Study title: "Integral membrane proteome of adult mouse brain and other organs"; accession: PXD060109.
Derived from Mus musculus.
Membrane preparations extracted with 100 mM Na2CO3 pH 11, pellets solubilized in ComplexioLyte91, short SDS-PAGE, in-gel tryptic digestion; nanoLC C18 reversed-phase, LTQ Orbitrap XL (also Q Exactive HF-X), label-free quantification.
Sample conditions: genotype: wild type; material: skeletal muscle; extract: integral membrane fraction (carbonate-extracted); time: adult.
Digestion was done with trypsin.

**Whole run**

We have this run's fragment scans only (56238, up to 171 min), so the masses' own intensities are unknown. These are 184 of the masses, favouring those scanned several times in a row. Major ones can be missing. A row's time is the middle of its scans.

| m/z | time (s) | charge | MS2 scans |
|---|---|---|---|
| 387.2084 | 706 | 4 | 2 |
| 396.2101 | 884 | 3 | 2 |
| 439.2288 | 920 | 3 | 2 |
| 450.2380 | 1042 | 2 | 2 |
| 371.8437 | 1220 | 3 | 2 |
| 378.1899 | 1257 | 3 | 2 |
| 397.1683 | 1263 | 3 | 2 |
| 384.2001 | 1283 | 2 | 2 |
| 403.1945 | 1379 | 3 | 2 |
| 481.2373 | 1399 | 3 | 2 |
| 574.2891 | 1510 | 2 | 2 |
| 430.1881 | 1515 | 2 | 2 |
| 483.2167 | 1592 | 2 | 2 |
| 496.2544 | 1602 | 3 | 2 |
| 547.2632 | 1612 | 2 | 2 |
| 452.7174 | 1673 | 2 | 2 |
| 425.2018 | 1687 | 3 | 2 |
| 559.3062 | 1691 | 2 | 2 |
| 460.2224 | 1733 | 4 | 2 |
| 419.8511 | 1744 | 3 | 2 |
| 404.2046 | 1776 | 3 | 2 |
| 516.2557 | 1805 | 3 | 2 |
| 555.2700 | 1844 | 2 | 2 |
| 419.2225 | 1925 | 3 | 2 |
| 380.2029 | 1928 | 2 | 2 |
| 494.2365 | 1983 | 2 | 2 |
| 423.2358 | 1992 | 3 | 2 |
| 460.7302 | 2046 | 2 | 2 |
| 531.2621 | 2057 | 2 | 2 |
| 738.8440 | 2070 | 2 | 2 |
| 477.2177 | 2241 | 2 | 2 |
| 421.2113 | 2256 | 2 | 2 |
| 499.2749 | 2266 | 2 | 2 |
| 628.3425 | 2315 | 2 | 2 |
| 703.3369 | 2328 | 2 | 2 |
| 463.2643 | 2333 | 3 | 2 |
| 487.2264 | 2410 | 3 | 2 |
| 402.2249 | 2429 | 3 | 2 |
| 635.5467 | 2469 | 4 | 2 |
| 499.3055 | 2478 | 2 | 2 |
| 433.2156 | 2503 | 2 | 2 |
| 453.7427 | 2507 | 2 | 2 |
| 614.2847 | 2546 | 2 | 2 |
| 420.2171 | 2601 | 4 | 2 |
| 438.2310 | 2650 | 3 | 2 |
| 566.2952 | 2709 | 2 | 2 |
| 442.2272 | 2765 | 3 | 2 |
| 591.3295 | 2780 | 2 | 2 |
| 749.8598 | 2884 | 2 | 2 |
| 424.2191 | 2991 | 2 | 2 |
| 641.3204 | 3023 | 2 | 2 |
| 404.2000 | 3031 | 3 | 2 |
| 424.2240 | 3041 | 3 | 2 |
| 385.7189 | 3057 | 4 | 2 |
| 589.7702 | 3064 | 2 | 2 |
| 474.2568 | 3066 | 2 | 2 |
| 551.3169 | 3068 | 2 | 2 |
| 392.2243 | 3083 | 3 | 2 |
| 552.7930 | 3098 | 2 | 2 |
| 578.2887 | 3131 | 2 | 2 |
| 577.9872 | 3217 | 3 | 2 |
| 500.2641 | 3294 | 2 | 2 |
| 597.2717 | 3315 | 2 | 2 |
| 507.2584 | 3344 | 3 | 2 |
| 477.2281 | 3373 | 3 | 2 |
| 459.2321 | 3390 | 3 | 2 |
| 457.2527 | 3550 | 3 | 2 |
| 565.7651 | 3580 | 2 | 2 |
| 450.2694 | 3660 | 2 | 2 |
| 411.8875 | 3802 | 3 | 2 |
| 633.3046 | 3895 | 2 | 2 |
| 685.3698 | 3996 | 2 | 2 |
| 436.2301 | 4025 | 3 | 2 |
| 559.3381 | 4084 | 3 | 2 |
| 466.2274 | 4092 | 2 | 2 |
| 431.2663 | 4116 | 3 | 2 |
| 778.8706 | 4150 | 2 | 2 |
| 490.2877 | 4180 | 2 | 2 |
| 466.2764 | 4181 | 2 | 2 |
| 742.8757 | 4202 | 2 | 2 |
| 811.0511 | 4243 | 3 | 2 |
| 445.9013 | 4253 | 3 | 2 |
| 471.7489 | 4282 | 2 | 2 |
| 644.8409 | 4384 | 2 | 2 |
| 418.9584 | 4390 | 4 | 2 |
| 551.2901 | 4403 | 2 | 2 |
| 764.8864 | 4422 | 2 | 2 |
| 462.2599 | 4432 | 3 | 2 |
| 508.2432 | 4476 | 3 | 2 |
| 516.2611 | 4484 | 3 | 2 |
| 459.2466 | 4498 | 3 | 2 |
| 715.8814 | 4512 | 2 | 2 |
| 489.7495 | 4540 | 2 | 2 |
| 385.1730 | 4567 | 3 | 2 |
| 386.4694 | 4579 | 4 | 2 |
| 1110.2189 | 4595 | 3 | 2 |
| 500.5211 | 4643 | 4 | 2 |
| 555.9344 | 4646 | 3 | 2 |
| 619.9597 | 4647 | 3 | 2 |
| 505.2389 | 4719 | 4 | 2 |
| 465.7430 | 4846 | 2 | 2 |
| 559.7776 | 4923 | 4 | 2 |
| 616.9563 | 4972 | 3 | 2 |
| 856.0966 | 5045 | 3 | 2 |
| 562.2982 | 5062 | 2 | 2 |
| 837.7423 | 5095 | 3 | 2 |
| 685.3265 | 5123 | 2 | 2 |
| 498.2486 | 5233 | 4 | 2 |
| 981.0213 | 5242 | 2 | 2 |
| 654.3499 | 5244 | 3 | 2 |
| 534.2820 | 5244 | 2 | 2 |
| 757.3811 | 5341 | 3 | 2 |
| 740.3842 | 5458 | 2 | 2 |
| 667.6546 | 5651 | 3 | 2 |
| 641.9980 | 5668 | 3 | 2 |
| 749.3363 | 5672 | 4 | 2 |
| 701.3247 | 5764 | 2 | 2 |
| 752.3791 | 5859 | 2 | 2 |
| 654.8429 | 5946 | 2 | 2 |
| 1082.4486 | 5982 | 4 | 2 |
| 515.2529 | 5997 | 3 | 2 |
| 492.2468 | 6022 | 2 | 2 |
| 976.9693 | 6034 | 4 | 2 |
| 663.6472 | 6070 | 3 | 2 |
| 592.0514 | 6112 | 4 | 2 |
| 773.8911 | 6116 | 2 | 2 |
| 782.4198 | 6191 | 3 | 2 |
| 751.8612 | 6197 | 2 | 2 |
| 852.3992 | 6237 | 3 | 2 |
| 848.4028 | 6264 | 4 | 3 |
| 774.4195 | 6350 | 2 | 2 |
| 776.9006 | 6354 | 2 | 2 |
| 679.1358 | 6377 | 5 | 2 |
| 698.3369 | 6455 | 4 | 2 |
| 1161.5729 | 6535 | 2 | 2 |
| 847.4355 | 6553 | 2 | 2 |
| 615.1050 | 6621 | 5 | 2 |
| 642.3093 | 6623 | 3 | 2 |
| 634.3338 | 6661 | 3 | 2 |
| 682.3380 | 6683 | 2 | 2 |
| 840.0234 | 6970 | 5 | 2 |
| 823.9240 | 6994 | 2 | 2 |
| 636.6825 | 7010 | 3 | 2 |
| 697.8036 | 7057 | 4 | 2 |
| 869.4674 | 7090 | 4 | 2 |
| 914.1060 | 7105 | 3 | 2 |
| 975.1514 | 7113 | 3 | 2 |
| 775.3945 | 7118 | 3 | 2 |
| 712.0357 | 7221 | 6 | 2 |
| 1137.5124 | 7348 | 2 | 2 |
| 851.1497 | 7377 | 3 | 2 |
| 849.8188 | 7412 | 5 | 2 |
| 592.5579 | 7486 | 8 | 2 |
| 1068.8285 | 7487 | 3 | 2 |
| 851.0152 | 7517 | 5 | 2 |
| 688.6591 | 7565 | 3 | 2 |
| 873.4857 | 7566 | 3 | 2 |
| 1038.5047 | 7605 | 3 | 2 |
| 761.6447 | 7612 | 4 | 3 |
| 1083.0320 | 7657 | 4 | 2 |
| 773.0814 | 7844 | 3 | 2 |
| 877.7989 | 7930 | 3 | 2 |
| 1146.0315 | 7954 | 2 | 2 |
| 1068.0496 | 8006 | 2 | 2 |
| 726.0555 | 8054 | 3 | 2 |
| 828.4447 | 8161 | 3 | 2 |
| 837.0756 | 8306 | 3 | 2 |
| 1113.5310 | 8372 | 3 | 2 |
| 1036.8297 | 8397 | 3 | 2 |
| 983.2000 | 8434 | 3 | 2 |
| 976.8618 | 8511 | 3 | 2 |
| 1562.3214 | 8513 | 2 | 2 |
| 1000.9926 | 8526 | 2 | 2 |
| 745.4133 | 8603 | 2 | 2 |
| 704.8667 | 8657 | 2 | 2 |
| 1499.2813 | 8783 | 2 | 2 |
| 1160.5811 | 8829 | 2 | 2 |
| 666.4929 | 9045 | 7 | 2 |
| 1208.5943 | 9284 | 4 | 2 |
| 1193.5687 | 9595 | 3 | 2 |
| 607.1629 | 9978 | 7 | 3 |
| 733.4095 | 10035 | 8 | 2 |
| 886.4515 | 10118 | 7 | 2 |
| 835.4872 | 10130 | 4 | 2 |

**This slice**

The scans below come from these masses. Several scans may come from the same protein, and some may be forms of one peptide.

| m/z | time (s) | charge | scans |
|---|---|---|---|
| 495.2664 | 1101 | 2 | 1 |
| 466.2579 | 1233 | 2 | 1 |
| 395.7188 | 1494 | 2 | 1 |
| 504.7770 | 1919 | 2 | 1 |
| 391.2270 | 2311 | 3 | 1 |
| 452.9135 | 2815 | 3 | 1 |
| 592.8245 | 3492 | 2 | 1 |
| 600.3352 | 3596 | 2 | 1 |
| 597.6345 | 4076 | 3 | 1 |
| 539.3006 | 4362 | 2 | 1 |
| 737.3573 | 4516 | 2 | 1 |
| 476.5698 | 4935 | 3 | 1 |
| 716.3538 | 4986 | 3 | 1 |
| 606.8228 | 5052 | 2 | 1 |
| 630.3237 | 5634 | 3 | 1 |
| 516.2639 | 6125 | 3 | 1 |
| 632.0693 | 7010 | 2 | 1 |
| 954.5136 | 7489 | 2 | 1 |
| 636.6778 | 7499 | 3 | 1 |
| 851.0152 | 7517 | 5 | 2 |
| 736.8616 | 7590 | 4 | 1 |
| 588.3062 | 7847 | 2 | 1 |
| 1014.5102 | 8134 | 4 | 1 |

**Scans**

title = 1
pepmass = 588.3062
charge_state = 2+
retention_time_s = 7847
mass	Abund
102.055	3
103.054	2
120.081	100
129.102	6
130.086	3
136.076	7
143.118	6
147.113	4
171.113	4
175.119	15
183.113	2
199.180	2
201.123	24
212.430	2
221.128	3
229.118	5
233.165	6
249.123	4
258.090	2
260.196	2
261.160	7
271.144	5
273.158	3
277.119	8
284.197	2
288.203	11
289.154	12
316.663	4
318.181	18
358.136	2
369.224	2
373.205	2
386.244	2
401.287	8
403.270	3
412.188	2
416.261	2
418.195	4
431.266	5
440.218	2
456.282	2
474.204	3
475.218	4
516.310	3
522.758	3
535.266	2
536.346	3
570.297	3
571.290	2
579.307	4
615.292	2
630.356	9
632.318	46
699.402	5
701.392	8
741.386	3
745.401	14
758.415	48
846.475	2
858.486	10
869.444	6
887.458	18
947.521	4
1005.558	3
Match: (+27.99)-IFEGANDILR, 90%
Protein: Very long-chain specific acyl-CoA dehydrogenase, mitochondrial (Acadvl, P50544)
Interpreted peaks: 120.081 [imm F], 758.415 [y7], 201.123 [internal DI-CO], 887.458 [y8], 175.119 [y1], 289.154 [b2], 288.203 [y2], 630.356 [y5], 401.287 [y3], 701.392 [y6], 277.119 [internal FE], 261.160 [a2], 869.444 [y8-H2O], 229.118 [internal DI], 271.144 [b2-H2O], 249.123 [internal FE-CO], 418.195 [b3], 475.218 [b4], 102.055 [imm E], 516.310 [y4], 741.386 [y7-NH3], 358.136 [internal GAND]

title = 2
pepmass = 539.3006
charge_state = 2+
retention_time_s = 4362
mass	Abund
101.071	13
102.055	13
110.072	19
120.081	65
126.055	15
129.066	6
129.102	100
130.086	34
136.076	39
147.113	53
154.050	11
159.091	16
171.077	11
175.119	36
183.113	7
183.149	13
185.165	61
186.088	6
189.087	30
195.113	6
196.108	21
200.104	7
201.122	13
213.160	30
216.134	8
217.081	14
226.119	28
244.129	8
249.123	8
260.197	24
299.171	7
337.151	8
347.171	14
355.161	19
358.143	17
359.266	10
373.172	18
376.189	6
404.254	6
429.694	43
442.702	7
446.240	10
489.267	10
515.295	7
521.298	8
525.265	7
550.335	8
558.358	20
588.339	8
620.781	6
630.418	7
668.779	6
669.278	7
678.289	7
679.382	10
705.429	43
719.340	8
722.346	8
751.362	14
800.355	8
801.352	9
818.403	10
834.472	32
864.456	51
Match: ATTVM(+15.99)AQVLK, 35%
Protein: Maestro heat-like repeat family member 8 (Mroh8, E9PYI4), if the peptide is right
Interpreted peaks: 129.102 [y1-H2O], 147.113 [y1], 130.086 [y1-NH3], 260.197 [y2], 558.358 [y5], 101.071 [imm Q], 818.403 [b8], 359.266 [y3], 719.340 [b7]

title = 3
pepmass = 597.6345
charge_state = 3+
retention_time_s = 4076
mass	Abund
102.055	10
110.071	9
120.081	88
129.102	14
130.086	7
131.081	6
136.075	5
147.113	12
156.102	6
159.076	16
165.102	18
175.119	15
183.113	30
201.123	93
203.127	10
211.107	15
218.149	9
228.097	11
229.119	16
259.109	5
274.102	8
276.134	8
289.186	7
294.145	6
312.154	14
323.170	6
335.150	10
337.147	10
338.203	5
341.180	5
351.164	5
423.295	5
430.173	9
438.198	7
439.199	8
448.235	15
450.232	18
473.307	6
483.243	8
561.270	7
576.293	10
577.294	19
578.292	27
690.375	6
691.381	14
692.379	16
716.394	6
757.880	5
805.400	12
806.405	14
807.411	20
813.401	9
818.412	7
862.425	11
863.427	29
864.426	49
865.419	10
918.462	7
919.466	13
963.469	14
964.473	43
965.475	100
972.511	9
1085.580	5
Match: no peptide assigned

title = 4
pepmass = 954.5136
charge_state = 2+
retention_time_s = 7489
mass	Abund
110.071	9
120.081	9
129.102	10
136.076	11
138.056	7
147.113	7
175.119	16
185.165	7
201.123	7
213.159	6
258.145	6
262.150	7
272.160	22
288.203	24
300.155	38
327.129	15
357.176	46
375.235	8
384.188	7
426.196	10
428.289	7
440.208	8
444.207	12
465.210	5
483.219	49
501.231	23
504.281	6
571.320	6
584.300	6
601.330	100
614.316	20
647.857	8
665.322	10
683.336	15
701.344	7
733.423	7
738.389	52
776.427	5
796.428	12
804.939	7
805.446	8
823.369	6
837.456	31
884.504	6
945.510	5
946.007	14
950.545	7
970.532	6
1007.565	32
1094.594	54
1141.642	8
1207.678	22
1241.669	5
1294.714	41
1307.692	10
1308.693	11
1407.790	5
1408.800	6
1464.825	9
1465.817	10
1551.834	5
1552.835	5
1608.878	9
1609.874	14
Match: (+27.99)-TGIGSGLSLSGIVHPELSR, 90%
Protein: Very long-chain specific acyl-CoA dehydrogenase, mitochondrial (Acadvl, P50544)
Interpreted peaks: 601.330 [y5], 1094.594 [y10], 738.389 [y6], 483.219 [b6-H2O], 357.176 [b4], 1294.714 [y12], 300.155 [b3], 1007.565 [y9], 837.456 [y7], 501.231 [b6], 272.160 [a3], 1207.678 [y11], 614.316 [b7], 175.119 [y1], 683.336 [b8-H2O], 1609.874 [y16 iso1], 946.007 [precursor-NH3 2+], 796.428 [b9-H2O], 444.207 [b5], 1308.693 [b14 iso1], 426.196 [b5-H2O], 1465.817 [y14 iso1], 1307.692 [b14], 1464.825 [y14], 110.071 [imm H], 1608.878 [y16], 375.235 [y3], 647.857 [y12 2+], 805.446 [y16 2+ iso1], 950.545 [y8], 185.165 [internal IV-CO], 701.344 [b8], 262.150 [y2], 804.939 [y16 2+], 201.123 [internal LS], 1408.800 [y13 iso1], 584.300 [y5-NH3], 504.281 [y4], 258.145 [internal IGS], 213.159 [internal IV], 1552.835 [y15 iso1], 776.427 [y15 2+], 945.510 [precursor-H2O 2+], 1407.790 [y13], 1551.834 [y15]

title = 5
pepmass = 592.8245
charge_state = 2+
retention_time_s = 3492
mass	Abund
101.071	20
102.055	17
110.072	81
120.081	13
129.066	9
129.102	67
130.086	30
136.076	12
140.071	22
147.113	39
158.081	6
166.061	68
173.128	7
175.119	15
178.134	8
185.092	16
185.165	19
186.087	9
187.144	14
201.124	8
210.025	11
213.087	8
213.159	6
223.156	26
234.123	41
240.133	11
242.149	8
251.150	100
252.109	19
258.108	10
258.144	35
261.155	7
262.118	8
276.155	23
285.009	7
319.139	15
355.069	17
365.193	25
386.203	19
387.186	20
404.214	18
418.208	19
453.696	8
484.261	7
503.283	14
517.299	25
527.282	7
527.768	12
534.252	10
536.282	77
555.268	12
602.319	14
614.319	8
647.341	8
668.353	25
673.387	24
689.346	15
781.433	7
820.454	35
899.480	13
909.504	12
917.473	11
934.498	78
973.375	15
Match: IHNFGVIQEK, 99%
Protein: Very long-chain specific acyl-CoA dehydrogenase, mitochondrial (Acadvl, P50544)
Interpreted peaks: 251.150 [b2], 110.072 [imm H], 934.498 [y8], 536.282 [y9 2+], 129.102 [y1-H2O], 234.123 [internal NF-CO], 147.113 [y1], 258.144 [y2-H2O], 820.454 [y7], 130.086 [y1-NH3], 223.156 [a2], 365.193 [b3], 668.353 [b6], 517.299 [y4], 673.387 [y6], 276.155 [y2], 387.186 [y3-NH3], 101.071 [imm Q], 252.109 [internal HN], 418.208 [internal NFGV], 185.165 [internal VI-CO], 386.203 [y3-H2O], 404.214 [y3], 102.055 [imm E], 319.139 [internal NFG], 120.081 [imm F], 527.768 [y9-NH3 2+], 917.473 [y8-NH3], 258.108 [internal QE], 242.149 [internal IQ], 262.118 [internal NF], 527.282 [y9-H2O 2+], 781.433 [b7], 213.159 [internal VI]

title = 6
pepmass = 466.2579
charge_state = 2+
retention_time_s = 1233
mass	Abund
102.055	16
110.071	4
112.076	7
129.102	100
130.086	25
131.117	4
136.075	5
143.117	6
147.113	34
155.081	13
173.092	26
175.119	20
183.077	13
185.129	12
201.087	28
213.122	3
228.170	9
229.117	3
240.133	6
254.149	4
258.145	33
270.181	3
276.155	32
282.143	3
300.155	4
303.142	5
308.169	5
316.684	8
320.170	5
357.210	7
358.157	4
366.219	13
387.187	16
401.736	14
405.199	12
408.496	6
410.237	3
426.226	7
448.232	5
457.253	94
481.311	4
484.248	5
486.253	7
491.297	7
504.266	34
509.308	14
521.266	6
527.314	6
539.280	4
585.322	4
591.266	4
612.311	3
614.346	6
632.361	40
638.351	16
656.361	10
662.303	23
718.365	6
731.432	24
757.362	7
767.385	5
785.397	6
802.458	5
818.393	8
Match: EAVKVEEK, 99%
Protein: Protein 4.1 (Epb41, P48193)
Interpreted peaks: 129.102 [y1-H2O], 457.253 [precursor-H2O 2+], 632.361 [y5], 504.266 [y4], 147.113 [y1], 258.145 [y2-H2O], 276.155 [y2], 201.087 [b2], 173.092 [a2], 130.086 [y1-NH3], 731.432 [y6], 638.351 [b6-H2O], 387.187 [y3-H2O], 102.055 [a1], 401.736 [y7 2+], 509.308 [b5-H2O], 366.219 [y6 2+], 183.077 [b2-H2O], 405.199 [y3], 656.361 [b6], 228.170 [internal VK], 316.684 [y5 2+], 486.253 [y4-H2O], 357.210 [y6-H2O 2+], 614.346 [y5-H2O], 785.397 [b7], 527.314 [b5], 320.170 [b6-NH3 2+], 767.385 [b7-H2O], 802.458 [y7], 308.169 [y5-NH3 2+], 300.155 [b3], 282.143 [b3-H2O], 410.237 [b4-H2O], 229.117 [internal VE]

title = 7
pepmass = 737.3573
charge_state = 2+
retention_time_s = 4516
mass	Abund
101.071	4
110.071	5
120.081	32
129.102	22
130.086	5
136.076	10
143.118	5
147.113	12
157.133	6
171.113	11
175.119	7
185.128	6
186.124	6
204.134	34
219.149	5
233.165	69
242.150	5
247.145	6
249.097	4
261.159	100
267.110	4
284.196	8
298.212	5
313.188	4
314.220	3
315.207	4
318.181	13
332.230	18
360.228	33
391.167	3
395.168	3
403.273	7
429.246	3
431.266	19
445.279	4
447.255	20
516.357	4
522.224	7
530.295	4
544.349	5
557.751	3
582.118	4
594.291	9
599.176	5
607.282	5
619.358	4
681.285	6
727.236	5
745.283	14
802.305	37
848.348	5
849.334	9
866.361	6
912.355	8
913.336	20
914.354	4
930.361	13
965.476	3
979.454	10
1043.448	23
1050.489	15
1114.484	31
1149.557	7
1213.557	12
Match: LFVALQGC(+47.98)M(+15.99)DKGK, 90%
Protein: Very long-chain specific acyl-CoA dehydrogenase, mitochondrial (Acadvl, P50544)
Interpreted peaks: 261.159 [b2], 233.165 [a2], 802.305 [y7], 204.134 [y2], 360.228 [b3], 120.081 [imm F], 1114.484 [y10], 1043.448 [y9], 129.102 [y1-H2O], 447.255 [y4], 913.336 [y8-NH3], 431.266 [b4], 332.230 [y3], 1050.489 [y10-CH4SO], 745.283 [y6], 318.181 [internal FVA], 930.361 [y8], 1213.557 [y11], 147.113 [y1], 171.113 [internal VA], 979.454 [y9-CH4SO], 594.291 [y5], 912.355 [y8-H2O], 284.196 [internal VAL], 522.224 [y9 2+], 1149.557 [y11-CH4SO], 403.273 [a4], 866.361 [y8-CH4SO], 186.124 [y2-H2O], 157.133 [internal AL-CO], 681.285 [y6-CH4SO], 185.128 [internal AL], 247.145 [internal FV], 130.086 [y1-NH3], 242.150 [internal LQ], 143.118 [internal VA-CO], 219.149 [internal FV-CO], 544.349 [b5], 607.282 [y11 2+], 530.295 [y5-CH4SO], 516.357 [a5], 101.071 [imm Q], 313.188 [internal ALQ], 314.220 [y3-H2O], 429.246 [y4-H2O], 391.167 [internal M(+15.99)DK], 557.751 [y10 2+]

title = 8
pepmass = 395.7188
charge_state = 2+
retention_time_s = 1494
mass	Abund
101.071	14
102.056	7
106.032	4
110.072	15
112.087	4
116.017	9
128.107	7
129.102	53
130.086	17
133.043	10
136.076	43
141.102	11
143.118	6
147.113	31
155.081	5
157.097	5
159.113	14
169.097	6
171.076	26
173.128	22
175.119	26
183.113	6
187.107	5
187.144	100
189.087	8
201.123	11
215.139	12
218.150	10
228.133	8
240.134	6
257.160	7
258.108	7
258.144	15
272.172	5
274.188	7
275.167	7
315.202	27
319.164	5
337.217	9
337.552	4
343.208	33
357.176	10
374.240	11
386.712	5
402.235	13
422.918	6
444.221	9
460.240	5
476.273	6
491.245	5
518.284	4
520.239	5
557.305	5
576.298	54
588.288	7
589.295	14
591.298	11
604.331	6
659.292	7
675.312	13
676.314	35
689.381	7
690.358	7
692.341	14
Match: TLSDVQK, 98%
Protein: Choline transporter-like protein 1 (Slc44a1, Q6X893)
Interpreted peaks: 187.144 [a2], 576.298 [y5], 129.102 [y1-H2O], 147.113 [y1], 130.086 [y1-NH3], 258.144 [y2-NH3], 101.071 [imm Q], 215.139 [b2], 374.240 [y3], 257.160 [y2-H2O], 689.381 [y6], 386.712 [precursor-H2O 2+]

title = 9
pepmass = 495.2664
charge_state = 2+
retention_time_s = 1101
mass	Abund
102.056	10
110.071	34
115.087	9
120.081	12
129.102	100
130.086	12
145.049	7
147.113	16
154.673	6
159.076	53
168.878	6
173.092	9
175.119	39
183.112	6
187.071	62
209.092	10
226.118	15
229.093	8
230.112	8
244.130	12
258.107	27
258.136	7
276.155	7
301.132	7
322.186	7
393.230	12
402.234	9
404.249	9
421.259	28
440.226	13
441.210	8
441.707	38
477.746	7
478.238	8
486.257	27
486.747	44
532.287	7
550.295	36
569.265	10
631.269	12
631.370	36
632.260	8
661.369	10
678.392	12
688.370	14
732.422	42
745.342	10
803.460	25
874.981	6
Match: DAATGAVKEK, 99%
Protein: Very long-chain specific acyl-CoA dehydrogenase, mitochondrial (Acadvl, P50544)
Interpreted peaks: 129.102 [y1-H2O], 187.071 [b2], 159.076 [a2], 486.747 [precursor-NH3 2+], 732.422 [y7], 631.370 [y6], 258.107 [b3], 486.257 [precursor-H2O 2+], 803.460 [y8], 147.113 [y1], 226.118 [internal AAT-H2O], 130.086 [y1-NH3], 393.230 [y8-H2O 2+], 244.130 [internal AAT], 102.056 [imm E], 404.249 [y3], 402.234 [y8 2+], 173.092 [internal AT], 230.112 [a3], 276.155 [y2]

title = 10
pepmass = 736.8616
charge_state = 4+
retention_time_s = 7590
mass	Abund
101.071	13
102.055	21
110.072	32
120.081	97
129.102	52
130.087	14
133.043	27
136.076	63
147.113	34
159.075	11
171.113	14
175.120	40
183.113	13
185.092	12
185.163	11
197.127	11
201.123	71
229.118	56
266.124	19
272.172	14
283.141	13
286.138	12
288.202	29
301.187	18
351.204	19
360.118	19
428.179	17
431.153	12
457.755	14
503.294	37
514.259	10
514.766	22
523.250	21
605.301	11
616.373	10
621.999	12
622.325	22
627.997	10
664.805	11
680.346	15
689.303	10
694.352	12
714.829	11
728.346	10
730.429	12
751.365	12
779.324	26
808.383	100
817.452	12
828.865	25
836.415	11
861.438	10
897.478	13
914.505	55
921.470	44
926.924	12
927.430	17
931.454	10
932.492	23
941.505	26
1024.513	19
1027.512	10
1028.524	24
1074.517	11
Match: ASNTSEVYFDGVKVPSENVLGEVGDGFK, 90%
Protein: Very long-chain specific acyl-CoA dehydrogenase, mitochondrial (Acadvl, P50544)
Interpreted peaks: 808.383 [y8], 120.081 [imm F], 136.076 [imm Y], 129.102 [y1-H2O], 921.470 [y9], 147.113 [y1], 622.325 [y6], 523.250 [y5], 102.055 [imm E], 351.204 [y3], 428.179 [internal PSEN], 130.087 [y1-NH3], 751.365 [y7], 286.138 [internal GEV], 159.075 [b2], 605.301 [y6-NH3], 689.303 [b7]

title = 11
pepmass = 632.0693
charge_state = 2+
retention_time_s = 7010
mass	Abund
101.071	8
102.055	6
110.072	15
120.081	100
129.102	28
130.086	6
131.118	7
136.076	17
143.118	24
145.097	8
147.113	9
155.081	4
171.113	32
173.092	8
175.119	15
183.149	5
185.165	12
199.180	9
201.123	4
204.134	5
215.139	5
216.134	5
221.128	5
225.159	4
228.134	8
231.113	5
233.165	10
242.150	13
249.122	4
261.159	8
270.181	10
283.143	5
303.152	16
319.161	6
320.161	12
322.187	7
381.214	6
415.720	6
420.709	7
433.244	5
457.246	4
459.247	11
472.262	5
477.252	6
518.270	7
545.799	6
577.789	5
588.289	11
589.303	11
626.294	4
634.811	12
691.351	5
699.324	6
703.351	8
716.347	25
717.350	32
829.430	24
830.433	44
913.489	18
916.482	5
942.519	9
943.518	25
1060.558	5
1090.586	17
Match: none found

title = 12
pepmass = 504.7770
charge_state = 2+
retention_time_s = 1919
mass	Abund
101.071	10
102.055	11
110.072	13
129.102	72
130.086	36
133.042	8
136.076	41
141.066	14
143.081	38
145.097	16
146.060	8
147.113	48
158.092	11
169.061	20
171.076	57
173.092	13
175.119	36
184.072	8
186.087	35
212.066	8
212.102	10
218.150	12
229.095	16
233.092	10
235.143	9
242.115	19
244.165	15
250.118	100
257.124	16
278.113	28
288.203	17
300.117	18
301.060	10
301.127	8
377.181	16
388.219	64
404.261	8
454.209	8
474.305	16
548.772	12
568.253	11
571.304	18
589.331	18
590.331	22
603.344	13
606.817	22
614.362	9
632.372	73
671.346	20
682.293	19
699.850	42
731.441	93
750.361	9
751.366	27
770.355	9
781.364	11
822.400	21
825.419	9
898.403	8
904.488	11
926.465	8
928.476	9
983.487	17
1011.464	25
Match: NYVEVTRK, 95%
Protein: Metaxin-1 (Mtx1, P47802)
Interpreted peaks: 250.118 [a2], 731.441 [y6], 632.372 [y5], 129.102 [y1-H2O], 147.113 [y1], 136.076 [imm Y], 130.086 [y1-NH3], 278.113 [b2], 377.181 [b3], 102.055 [imm E], 614.362 [y5-H2O], 404.261 [y3]
Probably mixed in: NNVNNC(+57.02)FK/2 at m/z 505.23, with 229.095 [b2], 454.209 [y3], 568.253 [y4], 682.293 [y5], 781.364 [y6]

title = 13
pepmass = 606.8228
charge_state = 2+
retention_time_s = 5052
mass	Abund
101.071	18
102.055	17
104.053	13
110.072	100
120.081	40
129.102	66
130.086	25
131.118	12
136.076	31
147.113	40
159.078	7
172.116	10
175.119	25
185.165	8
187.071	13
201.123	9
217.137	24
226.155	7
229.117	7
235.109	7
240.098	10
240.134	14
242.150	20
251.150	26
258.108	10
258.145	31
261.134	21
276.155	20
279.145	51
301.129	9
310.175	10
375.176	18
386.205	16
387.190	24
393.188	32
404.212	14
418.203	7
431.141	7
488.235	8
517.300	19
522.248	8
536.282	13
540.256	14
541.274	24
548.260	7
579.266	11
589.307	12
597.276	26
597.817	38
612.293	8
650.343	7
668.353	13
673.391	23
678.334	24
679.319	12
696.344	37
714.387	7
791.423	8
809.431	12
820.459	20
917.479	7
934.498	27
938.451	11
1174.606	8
Relative to scan 5, the neutral mass is about 28.00 Da heavier. The peaks in common include that scan's y1, y2, y3, y4, y6, y7, y8 and y9 2+. Moved by the same mass: scan 5's b2 to 279.145, b3 to 393.188, b6 to 696.344, b7 to 809.431.
Match: (+27.99)-IHNFGVIQEK, 90%
Protein: Very long-chain specific acyl-CoA dehydrogenase, mitochondrial (Acadvl, P50544)
Interpreted peaks: 110.072 [imm H], 129.102 [y1-H2O], 279.145 [b2], 147.113 [y1], 120.081 [imm F], 597.817 [precursor-H2O 2+], 696.344 [b6], 393.188 [b3], 258.145 [y2-H2O], 934.498 [y8], 597.276 [b5], 251.150 [a2], 130.086 [y1-NH3], 387.190 [y3-NH3], 678.334 [b6-H2O], 673.391 [y6], 261.134 [b2-H2O], 276.155 [y2], 820.459 [y7], 242.150 [internal IQ], 517.300 [y4], 101.071 [imm Q], 375.176 [b3-H2O], 102.055 [imm E], 386.205 [y3-H2O], 404.212 [y3], 540.256 [b4], 536.282 [y9 2+], 668.353 [a6], 809.431 [b7], 679.319 [b6-NH3], 579.266 [b5-H2O], 240.098 [internal QE-H2O], 258.108 [internal QE], 791.423 [b7-H2O], 522.248 [b4-H2O], 917.479 [y8-NH3]

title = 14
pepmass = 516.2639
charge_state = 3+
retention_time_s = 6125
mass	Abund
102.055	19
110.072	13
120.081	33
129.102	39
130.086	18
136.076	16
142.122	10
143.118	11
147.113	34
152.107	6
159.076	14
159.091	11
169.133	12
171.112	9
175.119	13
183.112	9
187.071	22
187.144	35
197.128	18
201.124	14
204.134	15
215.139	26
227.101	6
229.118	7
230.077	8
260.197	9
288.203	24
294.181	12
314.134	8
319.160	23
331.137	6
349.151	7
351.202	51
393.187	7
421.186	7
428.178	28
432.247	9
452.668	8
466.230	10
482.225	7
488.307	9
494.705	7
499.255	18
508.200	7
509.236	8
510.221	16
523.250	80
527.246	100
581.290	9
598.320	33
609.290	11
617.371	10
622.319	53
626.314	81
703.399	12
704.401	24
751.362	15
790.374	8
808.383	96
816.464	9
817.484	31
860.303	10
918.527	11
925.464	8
Compared with scan 10, this peptide measures about 1397.65 Da lighter. The peaks in common include scan 10's y1, y3, y5, y6, y7 and y8.
Match: VPSENVLGEVGDGFK, 99%
Protein: Very long-chain specific acyl-CoA dehydrogenase, mitochondrial (Acadvl, P50544)
Interpreted peaks: 527.246 [b5], 808.383 [y8], 626.314 [b6], 523.250 [y5], 622.319 [y6], 351.202 [y3], 129.102 [y1-H2O], 147.113 [y1], 598.320 [a6], 120.081 [imm F], 428.178 [internal PSEN], 187.071 [internal GE], 102.055 [imm E], 130.086 [y1-NH3], 197.128 [b2], 510.221 [b5-NH3], 751.362 [y7], 201.124 [internal EV-CO], 159.076 [internal GE-CO], 169.133 [a2], 294.181 [y2], 609.290 [b6-NH3], 143.118 [internal LG-CO], 466.230 [y4], 171.112 [internal LG], 230.077 [internal GDG], 314.134 [internal PSE], 925.464 [b9], 790.374 [y8-H2O], 509.236 [b5-H2O], 229.118 [internal EV]

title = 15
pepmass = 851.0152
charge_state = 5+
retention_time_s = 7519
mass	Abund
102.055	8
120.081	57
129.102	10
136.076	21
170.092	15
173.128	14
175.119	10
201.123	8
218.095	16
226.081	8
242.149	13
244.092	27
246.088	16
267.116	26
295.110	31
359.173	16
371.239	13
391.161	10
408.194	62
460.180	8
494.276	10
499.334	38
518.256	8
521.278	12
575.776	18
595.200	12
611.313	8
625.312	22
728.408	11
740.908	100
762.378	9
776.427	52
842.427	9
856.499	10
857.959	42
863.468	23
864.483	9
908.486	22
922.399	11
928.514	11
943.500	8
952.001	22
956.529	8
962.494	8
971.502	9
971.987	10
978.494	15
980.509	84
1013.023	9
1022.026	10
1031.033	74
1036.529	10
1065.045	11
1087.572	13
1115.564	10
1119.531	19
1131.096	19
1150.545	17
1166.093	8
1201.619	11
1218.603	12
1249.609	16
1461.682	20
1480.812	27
Match: unknown

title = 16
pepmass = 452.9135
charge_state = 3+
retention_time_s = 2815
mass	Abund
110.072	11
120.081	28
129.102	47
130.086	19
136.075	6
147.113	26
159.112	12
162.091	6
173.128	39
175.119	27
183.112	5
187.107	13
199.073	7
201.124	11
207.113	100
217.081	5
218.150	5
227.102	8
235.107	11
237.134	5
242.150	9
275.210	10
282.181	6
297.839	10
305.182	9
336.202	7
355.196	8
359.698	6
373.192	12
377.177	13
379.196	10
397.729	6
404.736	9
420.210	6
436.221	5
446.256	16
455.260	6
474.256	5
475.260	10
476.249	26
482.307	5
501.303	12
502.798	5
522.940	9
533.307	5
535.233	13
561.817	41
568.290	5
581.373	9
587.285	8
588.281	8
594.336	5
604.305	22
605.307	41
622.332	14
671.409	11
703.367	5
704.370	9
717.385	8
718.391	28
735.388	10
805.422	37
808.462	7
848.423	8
Match: SFGGVTHGLPEKK, 99%
Protein: Very long-chain specific acyl-CoA dehydrogenase, mitochondrial (Acadvl, P50544)
Interpreted peaks: 207.113 [a2], 129.102 [y1-H2O], 561.817 [y11 2+], 120.081 [imm F], 147.113 [y1], 130.086 [y1-NH3], 446.256 [y8-H2O 2+], 501.303 [y4], 671.409 [y6], 235.107 [b2], 110.072 [imm H], 275.210 [y2], 242.150 [y4-H2O 2+], 404.736 [y7 2+], 355.196 [internal PEK], 808.462 [y7], 336.202 [y6 2+], 455.260 [y8 2+], 533.307 [y10 2+]

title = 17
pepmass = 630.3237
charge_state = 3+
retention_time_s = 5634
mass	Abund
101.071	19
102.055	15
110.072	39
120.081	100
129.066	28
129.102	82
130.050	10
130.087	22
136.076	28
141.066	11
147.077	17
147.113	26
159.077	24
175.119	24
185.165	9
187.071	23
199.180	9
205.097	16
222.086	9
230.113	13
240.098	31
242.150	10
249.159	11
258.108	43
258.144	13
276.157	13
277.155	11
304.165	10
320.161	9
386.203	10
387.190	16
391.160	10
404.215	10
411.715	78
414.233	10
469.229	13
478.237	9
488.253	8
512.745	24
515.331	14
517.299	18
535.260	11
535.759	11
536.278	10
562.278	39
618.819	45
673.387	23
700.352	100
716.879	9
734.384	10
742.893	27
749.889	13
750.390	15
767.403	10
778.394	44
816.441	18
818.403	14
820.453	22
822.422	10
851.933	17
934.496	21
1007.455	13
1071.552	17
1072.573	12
Compared with scan 13, this peptide measures about 676.32 Da heavier. Recurring here: that scan's y1, y2, y3, y4, y6, y7, y8 and y9 2+.
Match: (+27.99)-TQFGDKIHNFGVIQEK, 85%; else T(+27.99)QFGDKIHNFGVIQEK, 5%
Protein: Very long-chain specific acyl-CoA dehydrogenase, mitochondrial (Acadvl, P50544)
Interpreted peaks, assuming the first: 120.081 [imm F], 129.102 [y1-H2O], 258.108 [b2], 110.072 [imm H], 240.098 [b2-H2O], 742.893 [y13 2+], 147.113 [y1], 673.387 [y6], 820.453 [y7], 130.087 [y1-NH3], 934.496 [y8], 101.071 [imm Q], 816.441 [y14 2+], 517.299 [y4], 1071.552 [y9], 205.097 [internal FG], 387.190 [y3-NH3], 102.055 [a1], 818.403 [b7], 230.113 [a2], 469.229 [b8-H2O 2+], 258.144 [y2-H2O], 276.157 [y2], 535.759 [b9 2+ iso1], 535.260 [b9 2+], 386.203 [y3-H2O], 304.165 [internal FGV], 130.050 [b1], 734.384 [b13-H2O 2+], 404.215 [y3], 414.233 [internal GDKI], 242.150 [internal IQ], 536.278 [y9 2+], 478.237 [b8 2+]

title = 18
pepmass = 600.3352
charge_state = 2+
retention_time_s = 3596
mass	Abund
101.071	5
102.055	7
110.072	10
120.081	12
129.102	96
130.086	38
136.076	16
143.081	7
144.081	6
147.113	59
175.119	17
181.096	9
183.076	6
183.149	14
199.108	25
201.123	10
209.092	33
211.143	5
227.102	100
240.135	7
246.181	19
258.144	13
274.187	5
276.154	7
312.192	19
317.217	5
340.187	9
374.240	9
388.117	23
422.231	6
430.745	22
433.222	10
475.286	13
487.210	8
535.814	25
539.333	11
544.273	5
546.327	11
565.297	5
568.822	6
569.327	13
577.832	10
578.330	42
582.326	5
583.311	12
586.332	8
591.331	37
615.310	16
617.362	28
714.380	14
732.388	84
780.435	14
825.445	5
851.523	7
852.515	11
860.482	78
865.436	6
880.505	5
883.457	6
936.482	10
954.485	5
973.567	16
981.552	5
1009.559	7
Match: (+27.99)-TPIKDAATGAVK, 85%
Protein: Very long-chain specific acyl-CoA dehydrogenase, mitochondrial (Acadvl, P50544)
Interpreted peaks: 227.102 [b2], 129.102 [y1-H2O], 732.388 [y8], 860.482 [y9], 147.113 [y1], 130.086 [y1-NH3], 591.331 [precursor-H2O 2+], 209.092 [b2-H2O], 617.362 [y7], 199.108 [a2], 535.814 [y11 2+], 430.745 [y9 2+], 312.192 [a3], 246.181 [y2], 973.567 [y10], 183.149 [internal PI-CO], 714.380 [y8-H2O], 475.286 [y5], 583.311 [b5], 546.327 [y6], 433.222 [b9-H2O 2+], 936.482 [b10-H2O], 374.240 [y4], 340.187 [b3], 102.055 [a1], 143.081 [internal AA], 883.457 [b9], 865.436 [b9-H2O], 422.231 [y9-NH3 2+], 565.297 [b5-H2O], 954.485 [b10], 211.143 [internal PI], 317.217 [y3]

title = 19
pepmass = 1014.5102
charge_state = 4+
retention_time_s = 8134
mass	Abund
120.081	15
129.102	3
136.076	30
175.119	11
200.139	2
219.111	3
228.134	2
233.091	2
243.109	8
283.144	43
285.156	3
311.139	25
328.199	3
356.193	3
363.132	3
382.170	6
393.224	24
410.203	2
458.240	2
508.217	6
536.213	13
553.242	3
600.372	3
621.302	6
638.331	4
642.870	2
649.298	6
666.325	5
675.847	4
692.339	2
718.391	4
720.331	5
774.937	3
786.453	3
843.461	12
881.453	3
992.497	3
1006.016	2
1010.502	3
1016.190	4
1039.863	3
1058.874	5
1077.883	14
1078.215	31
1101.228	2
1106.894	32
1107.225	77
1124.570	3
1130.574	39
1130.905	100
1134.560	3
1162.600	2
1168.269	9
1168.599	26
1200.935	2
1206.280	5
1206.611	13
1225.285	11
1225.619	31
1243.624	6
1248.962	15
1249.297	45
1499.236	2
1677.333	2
Match: no confident match

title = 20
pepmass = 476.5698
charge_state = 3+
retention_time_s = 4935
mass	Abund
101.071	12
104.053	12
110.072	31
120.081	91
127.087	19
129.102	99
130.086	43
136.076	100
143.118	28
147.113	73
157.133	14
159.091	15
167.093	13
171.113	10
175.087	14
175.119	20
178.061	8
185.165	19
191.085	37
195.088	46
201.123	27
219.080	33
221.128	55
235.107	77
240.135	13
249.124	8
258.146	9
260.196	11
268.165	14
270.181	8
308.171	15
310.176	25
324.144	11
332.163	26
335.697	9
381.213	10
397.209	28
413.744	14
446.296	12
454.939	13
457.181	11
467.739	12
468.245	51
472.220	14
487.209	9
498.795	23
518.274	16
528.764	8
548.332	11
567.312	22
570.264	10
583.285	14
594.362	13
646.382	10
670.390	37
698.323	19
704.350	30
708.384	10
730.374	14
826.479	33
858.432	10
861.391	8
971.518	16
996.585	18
Match: DFGHIQYVASYK, 99%
Protein: Lactadherin (Mfge8, P21956)
Interpreted peaks: 136.076 [imm Y], 129.102 [y1-H2O], 120.081 [imm F], 235.107 [a2], 147.113 [y1], 468.245 [y4], 195.088 [internal GH], 130.086 [y1-NH3], 110.072 [imm H], 397.209 [y3], 143.118 [internal VA-CO], 310.176 [y2], 567.312 [y5], 698.323 [b6], 971.518 [y8], 308.171 [internal GHI], 472.220 [b8-NH3 2+], 730.374 [y6], 240.135 [internal VAS-H2O], 167.093 [internal GH-CO], 101.071 [imm Q], 457.181 [b4], 858.432 [y7], 171.113 [internal VA], 570.264 [b5], 258.146 [internal VAS], 861.391 [b7]
Probably mixed in: M(+15.99)ALVGLGVSHSVLK/3 at m/z 476.27, with 219.080 [b2], 260.196 [y2], 332.163 [b3], 446.296 [y4], 670.390 [y6], 826.479 [y8], 996.585 [y10]

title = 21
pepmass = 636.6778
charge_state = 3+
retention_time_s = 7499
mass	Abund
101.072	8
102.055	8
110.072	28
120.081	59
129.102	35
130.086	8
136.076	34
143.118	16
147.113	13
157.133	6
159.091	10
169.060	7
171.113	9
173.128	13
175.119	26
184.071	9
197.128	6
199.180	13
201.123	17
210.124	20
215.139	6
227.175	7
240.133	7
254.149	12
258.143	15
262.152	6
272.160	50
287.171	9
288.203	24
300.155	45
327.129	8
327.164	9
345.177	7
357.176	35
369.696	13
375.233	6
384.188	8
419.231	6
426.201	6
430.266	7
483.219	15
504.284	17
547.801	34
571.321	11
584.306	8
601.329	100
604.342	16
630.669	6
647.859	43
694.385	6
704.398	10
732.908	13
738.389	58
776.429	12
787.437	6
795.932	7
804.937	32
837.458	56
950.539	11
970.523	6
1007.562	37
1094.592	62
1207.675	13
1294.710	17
Same neutral mass as scan 4, at another charge and at about the same time. Recurring here: scan 4's y8, y9, y10, y11, y12, y12 2+, y15 2+ and y16 2+.
Match: (+27.99)-TGIGSGLSLSGIVHPELSR, 85%
Protein: Very long-chain specific acyl-CoA dehydrogenase, mitochondrial (Acadvl, P50544)
Interpreted peaks: 601.329 [y5], 1094.592 [y10], 738.389 [y6], 837.458 [y7], 272.160 [a3], 300.155 [b3], 647.859 [y12 2+], 1007.562 [y9], 357.176 [b4], 547.801 [y10 2+], 804.937 [y16 2+], 110.072 [imm H], 175.119 [y1], 201.123 [internal LS], 1294.710 [y12], 604.342 [y11 2+], 143.118 [internal GI-CO], 483.219 [b6-H2O], 258.143 [internal IGS], 173.128 [internal LS-CO], 369.696 [y6 2+], 1207.675 [y11], 732.908 [y14 2+], 776.429 [y15 2+], 950.539 [y8], 704.398 [y13 2+], 171.113 [internal GI], 102.055 [a1], 584.306 [y5-NH3], 240.133 [internal IGS-H2O], 345.177 [internal SGLS], 795.932 [y16-H2O 2+], 169.060 [b2-H2O], 419.231 [y7 2+], 375.233 [y3], 426.201 [b5-H2O], 630.669 [precursor-H2O 3+], 262.152 [y2]

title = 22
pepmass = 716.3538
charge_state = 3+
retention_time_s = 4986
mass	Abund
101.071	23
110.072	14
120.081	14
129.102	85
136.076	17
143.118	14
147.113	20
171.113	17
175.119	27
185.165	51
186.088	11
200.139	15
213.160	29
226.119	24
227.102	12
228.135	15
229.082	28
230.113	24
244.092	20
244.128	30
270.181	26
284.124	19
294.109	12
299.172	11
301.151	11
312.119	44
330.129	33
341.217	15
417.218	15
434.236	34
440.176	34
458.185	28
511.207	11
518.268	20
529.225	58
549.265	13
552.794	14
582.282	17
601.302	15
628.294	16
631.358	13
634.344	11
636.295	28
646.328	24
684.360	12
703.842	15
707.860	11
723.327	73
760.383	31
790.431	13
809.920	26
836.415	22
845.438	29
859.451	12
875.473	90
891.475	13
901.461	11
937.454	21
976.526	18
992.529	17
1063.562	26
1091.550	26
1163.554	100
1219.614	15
Match: (+27.99)-EATQAVLDKPETLSSDASTR, 90%
Protein: Very long-chain specific acyl-CoA dehydrogenase, mitochondrial (Acadvl, P50544)
Interpreted peaks: 1163.554 [y11], 723.327 [y7], 529.225 [b5], 185.165 [internal VL-CO], 312.119 [b3-H2O], 434.236 [y4], 440.176 [b4-H2O], 330.129 [b3], 760.383 [y14 2+], 244.128 [internal DK], 845.438 [y16 2+], 213.160 [internal VL], 229.082 [b2], 458.185 [b4], 636.295 [y6], 175.119 [y1], 809.920 [y15 2+], 646.328 [y12 2+], 230.113 [internal TQ], 101.071 [imm Q], 836.415 [y8], 937.454 [y9], 582.282 [y11 2+], 171.113 [internal AV], 628.294 [b6], 703.842 [y13 2+], 143.118 [internal AV-CO], 549.265 [y5], 227.102 [internal PE], 301.151 [internal ATQ], 299.172 [internal QAV]

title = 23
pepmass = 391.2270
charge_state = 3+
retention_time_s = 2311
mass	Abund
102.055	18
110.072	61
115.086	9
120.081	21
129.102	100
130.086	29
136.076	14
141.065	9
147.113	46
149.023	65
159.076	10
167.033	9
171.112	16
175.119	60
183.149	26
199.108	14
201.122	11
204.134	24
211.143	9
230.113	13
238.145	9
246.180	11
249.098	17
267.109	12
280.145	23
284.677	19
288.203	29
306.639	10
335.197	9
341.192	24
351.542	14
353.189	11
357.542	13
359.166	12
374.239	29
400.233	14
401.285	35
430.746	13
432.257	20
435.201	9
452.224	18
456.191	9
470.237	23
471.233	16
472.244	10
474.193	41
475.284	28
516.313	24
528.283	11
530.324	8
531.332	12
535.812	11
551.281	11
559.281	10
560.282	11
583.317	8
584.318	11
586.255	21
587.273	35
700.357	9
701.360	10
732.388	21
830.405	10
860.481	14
Against scan 18, the neutral mass is about 28.00 Da lighter. The peaks in common include scan 18's y1, y2, y4, y5, y8, y9, y9 2+ and y11 2+. Moved by the same mass: that scan's b2 to 199.108.
Match: TPIKDAATGAVK, 99%
Protein: Very long-chain specific acyl-CoA dehydrogenase, mitochondrial (Acadvl, P50544)
Interpreted peaks: 129.102 [y1-H2O], 147.113 [y1], 374.239 [y4], 130.086 [y1-NH3], 475.284 [y5], 732.388 [y8], 171.112 [a2], 860.481 [y9], 199.108 [b2], 430.746 [y9 2+], 357.542 [y11 3+], 246.180 [y2], 535.812 [y11 2+], 238.145 [y5 2+]
Probably mixed in: DSRDLLEHGK/3 at m/z 390.53, with 204.134 [y2], 341.192 [y3], 359.166 [b3], 470.237 [y4], 474.193 [b4], 583.317 [y5], 587.273 [b5], 700.357 [b6]

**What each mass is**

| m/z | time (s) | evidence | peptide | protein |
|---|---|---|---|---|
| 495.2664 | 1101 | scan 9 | DAATGAVKEK | Acadvl |
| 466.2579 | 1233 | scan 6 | EAVKVEEK | Epb41 |
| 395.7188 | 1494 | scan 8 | TLSDVQK | Slc44a1 |
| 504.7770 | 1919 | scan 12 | NYVEVTRK | Mtx1 |
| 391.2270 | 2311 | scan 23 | TPIKDAATGAVK | Acadvl |
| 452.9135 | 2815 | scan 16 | SFGGVTHGLPEKK | Acadvl |
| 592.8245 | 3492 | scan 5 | IHNFGVIQEK | Acadvl |
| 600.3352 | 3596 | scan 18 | (+27.99)-TPIKDAATGAVK | Acadvl |
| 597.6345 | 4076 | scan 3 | not assigned | - |
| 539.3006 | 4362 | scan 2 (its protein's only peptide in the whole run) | ATTVM(+15.99)AQVLK (only a guess) | Mroh8, if the peptide is right (rests on one peptide) |
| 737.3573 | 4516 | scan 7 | LFVALQGC(+47.98)M(+15.99)DKGK | Acadvl |
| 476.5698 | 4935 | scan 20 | DFGHIQYVASYK | Mfge8 |
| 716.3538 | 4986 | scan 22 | (+27.99)-EATQAVLDKPETLSSDASTR | Acadvl |
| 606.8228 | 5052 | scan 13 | (+27.99)-IHNFGVIQEK | Acadvl |
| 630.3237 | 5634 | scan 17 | (+27.99)-TQFGDKIHNFGVIQEK (site uncertain) | Acadvl |
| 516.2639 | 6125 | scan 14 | VPSENVLGEVGDGFK | Acadvl |
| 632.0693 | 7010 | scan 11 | not assigned | - |
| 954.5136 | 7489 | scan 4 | (+27.99)-TGIGSGLSLSGIVHPELSR | Acadvl |
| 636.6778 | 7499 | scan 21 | (+27.99)-TGIGSGLSLSGIVHPELSR | Acadvl |
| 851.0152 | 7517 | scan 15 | not assigned | - |
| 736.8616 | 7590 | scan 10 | ASNTSEVYFDGVKVPSENVLGEVGDGFK | Acadvl |
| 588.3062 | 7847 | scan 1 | (+27.99)-IFEGANDILR | Acadvl |
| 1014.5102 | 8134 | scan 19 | not assigned | - |

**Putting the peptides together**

- Scans 1, 4, 5, 7, 9, 10, 13, 14, 16, 17, 18, 21, 22 and 23: 11 peptides of Very long-chain specific acyl-CoA dehydrogenase, mitochondrial (Acadvl, P50544). These scans cover residues 44-63, 266-279, 288-300, 305-332, 368-383, 461-483 and 514-532 of its 656 residues.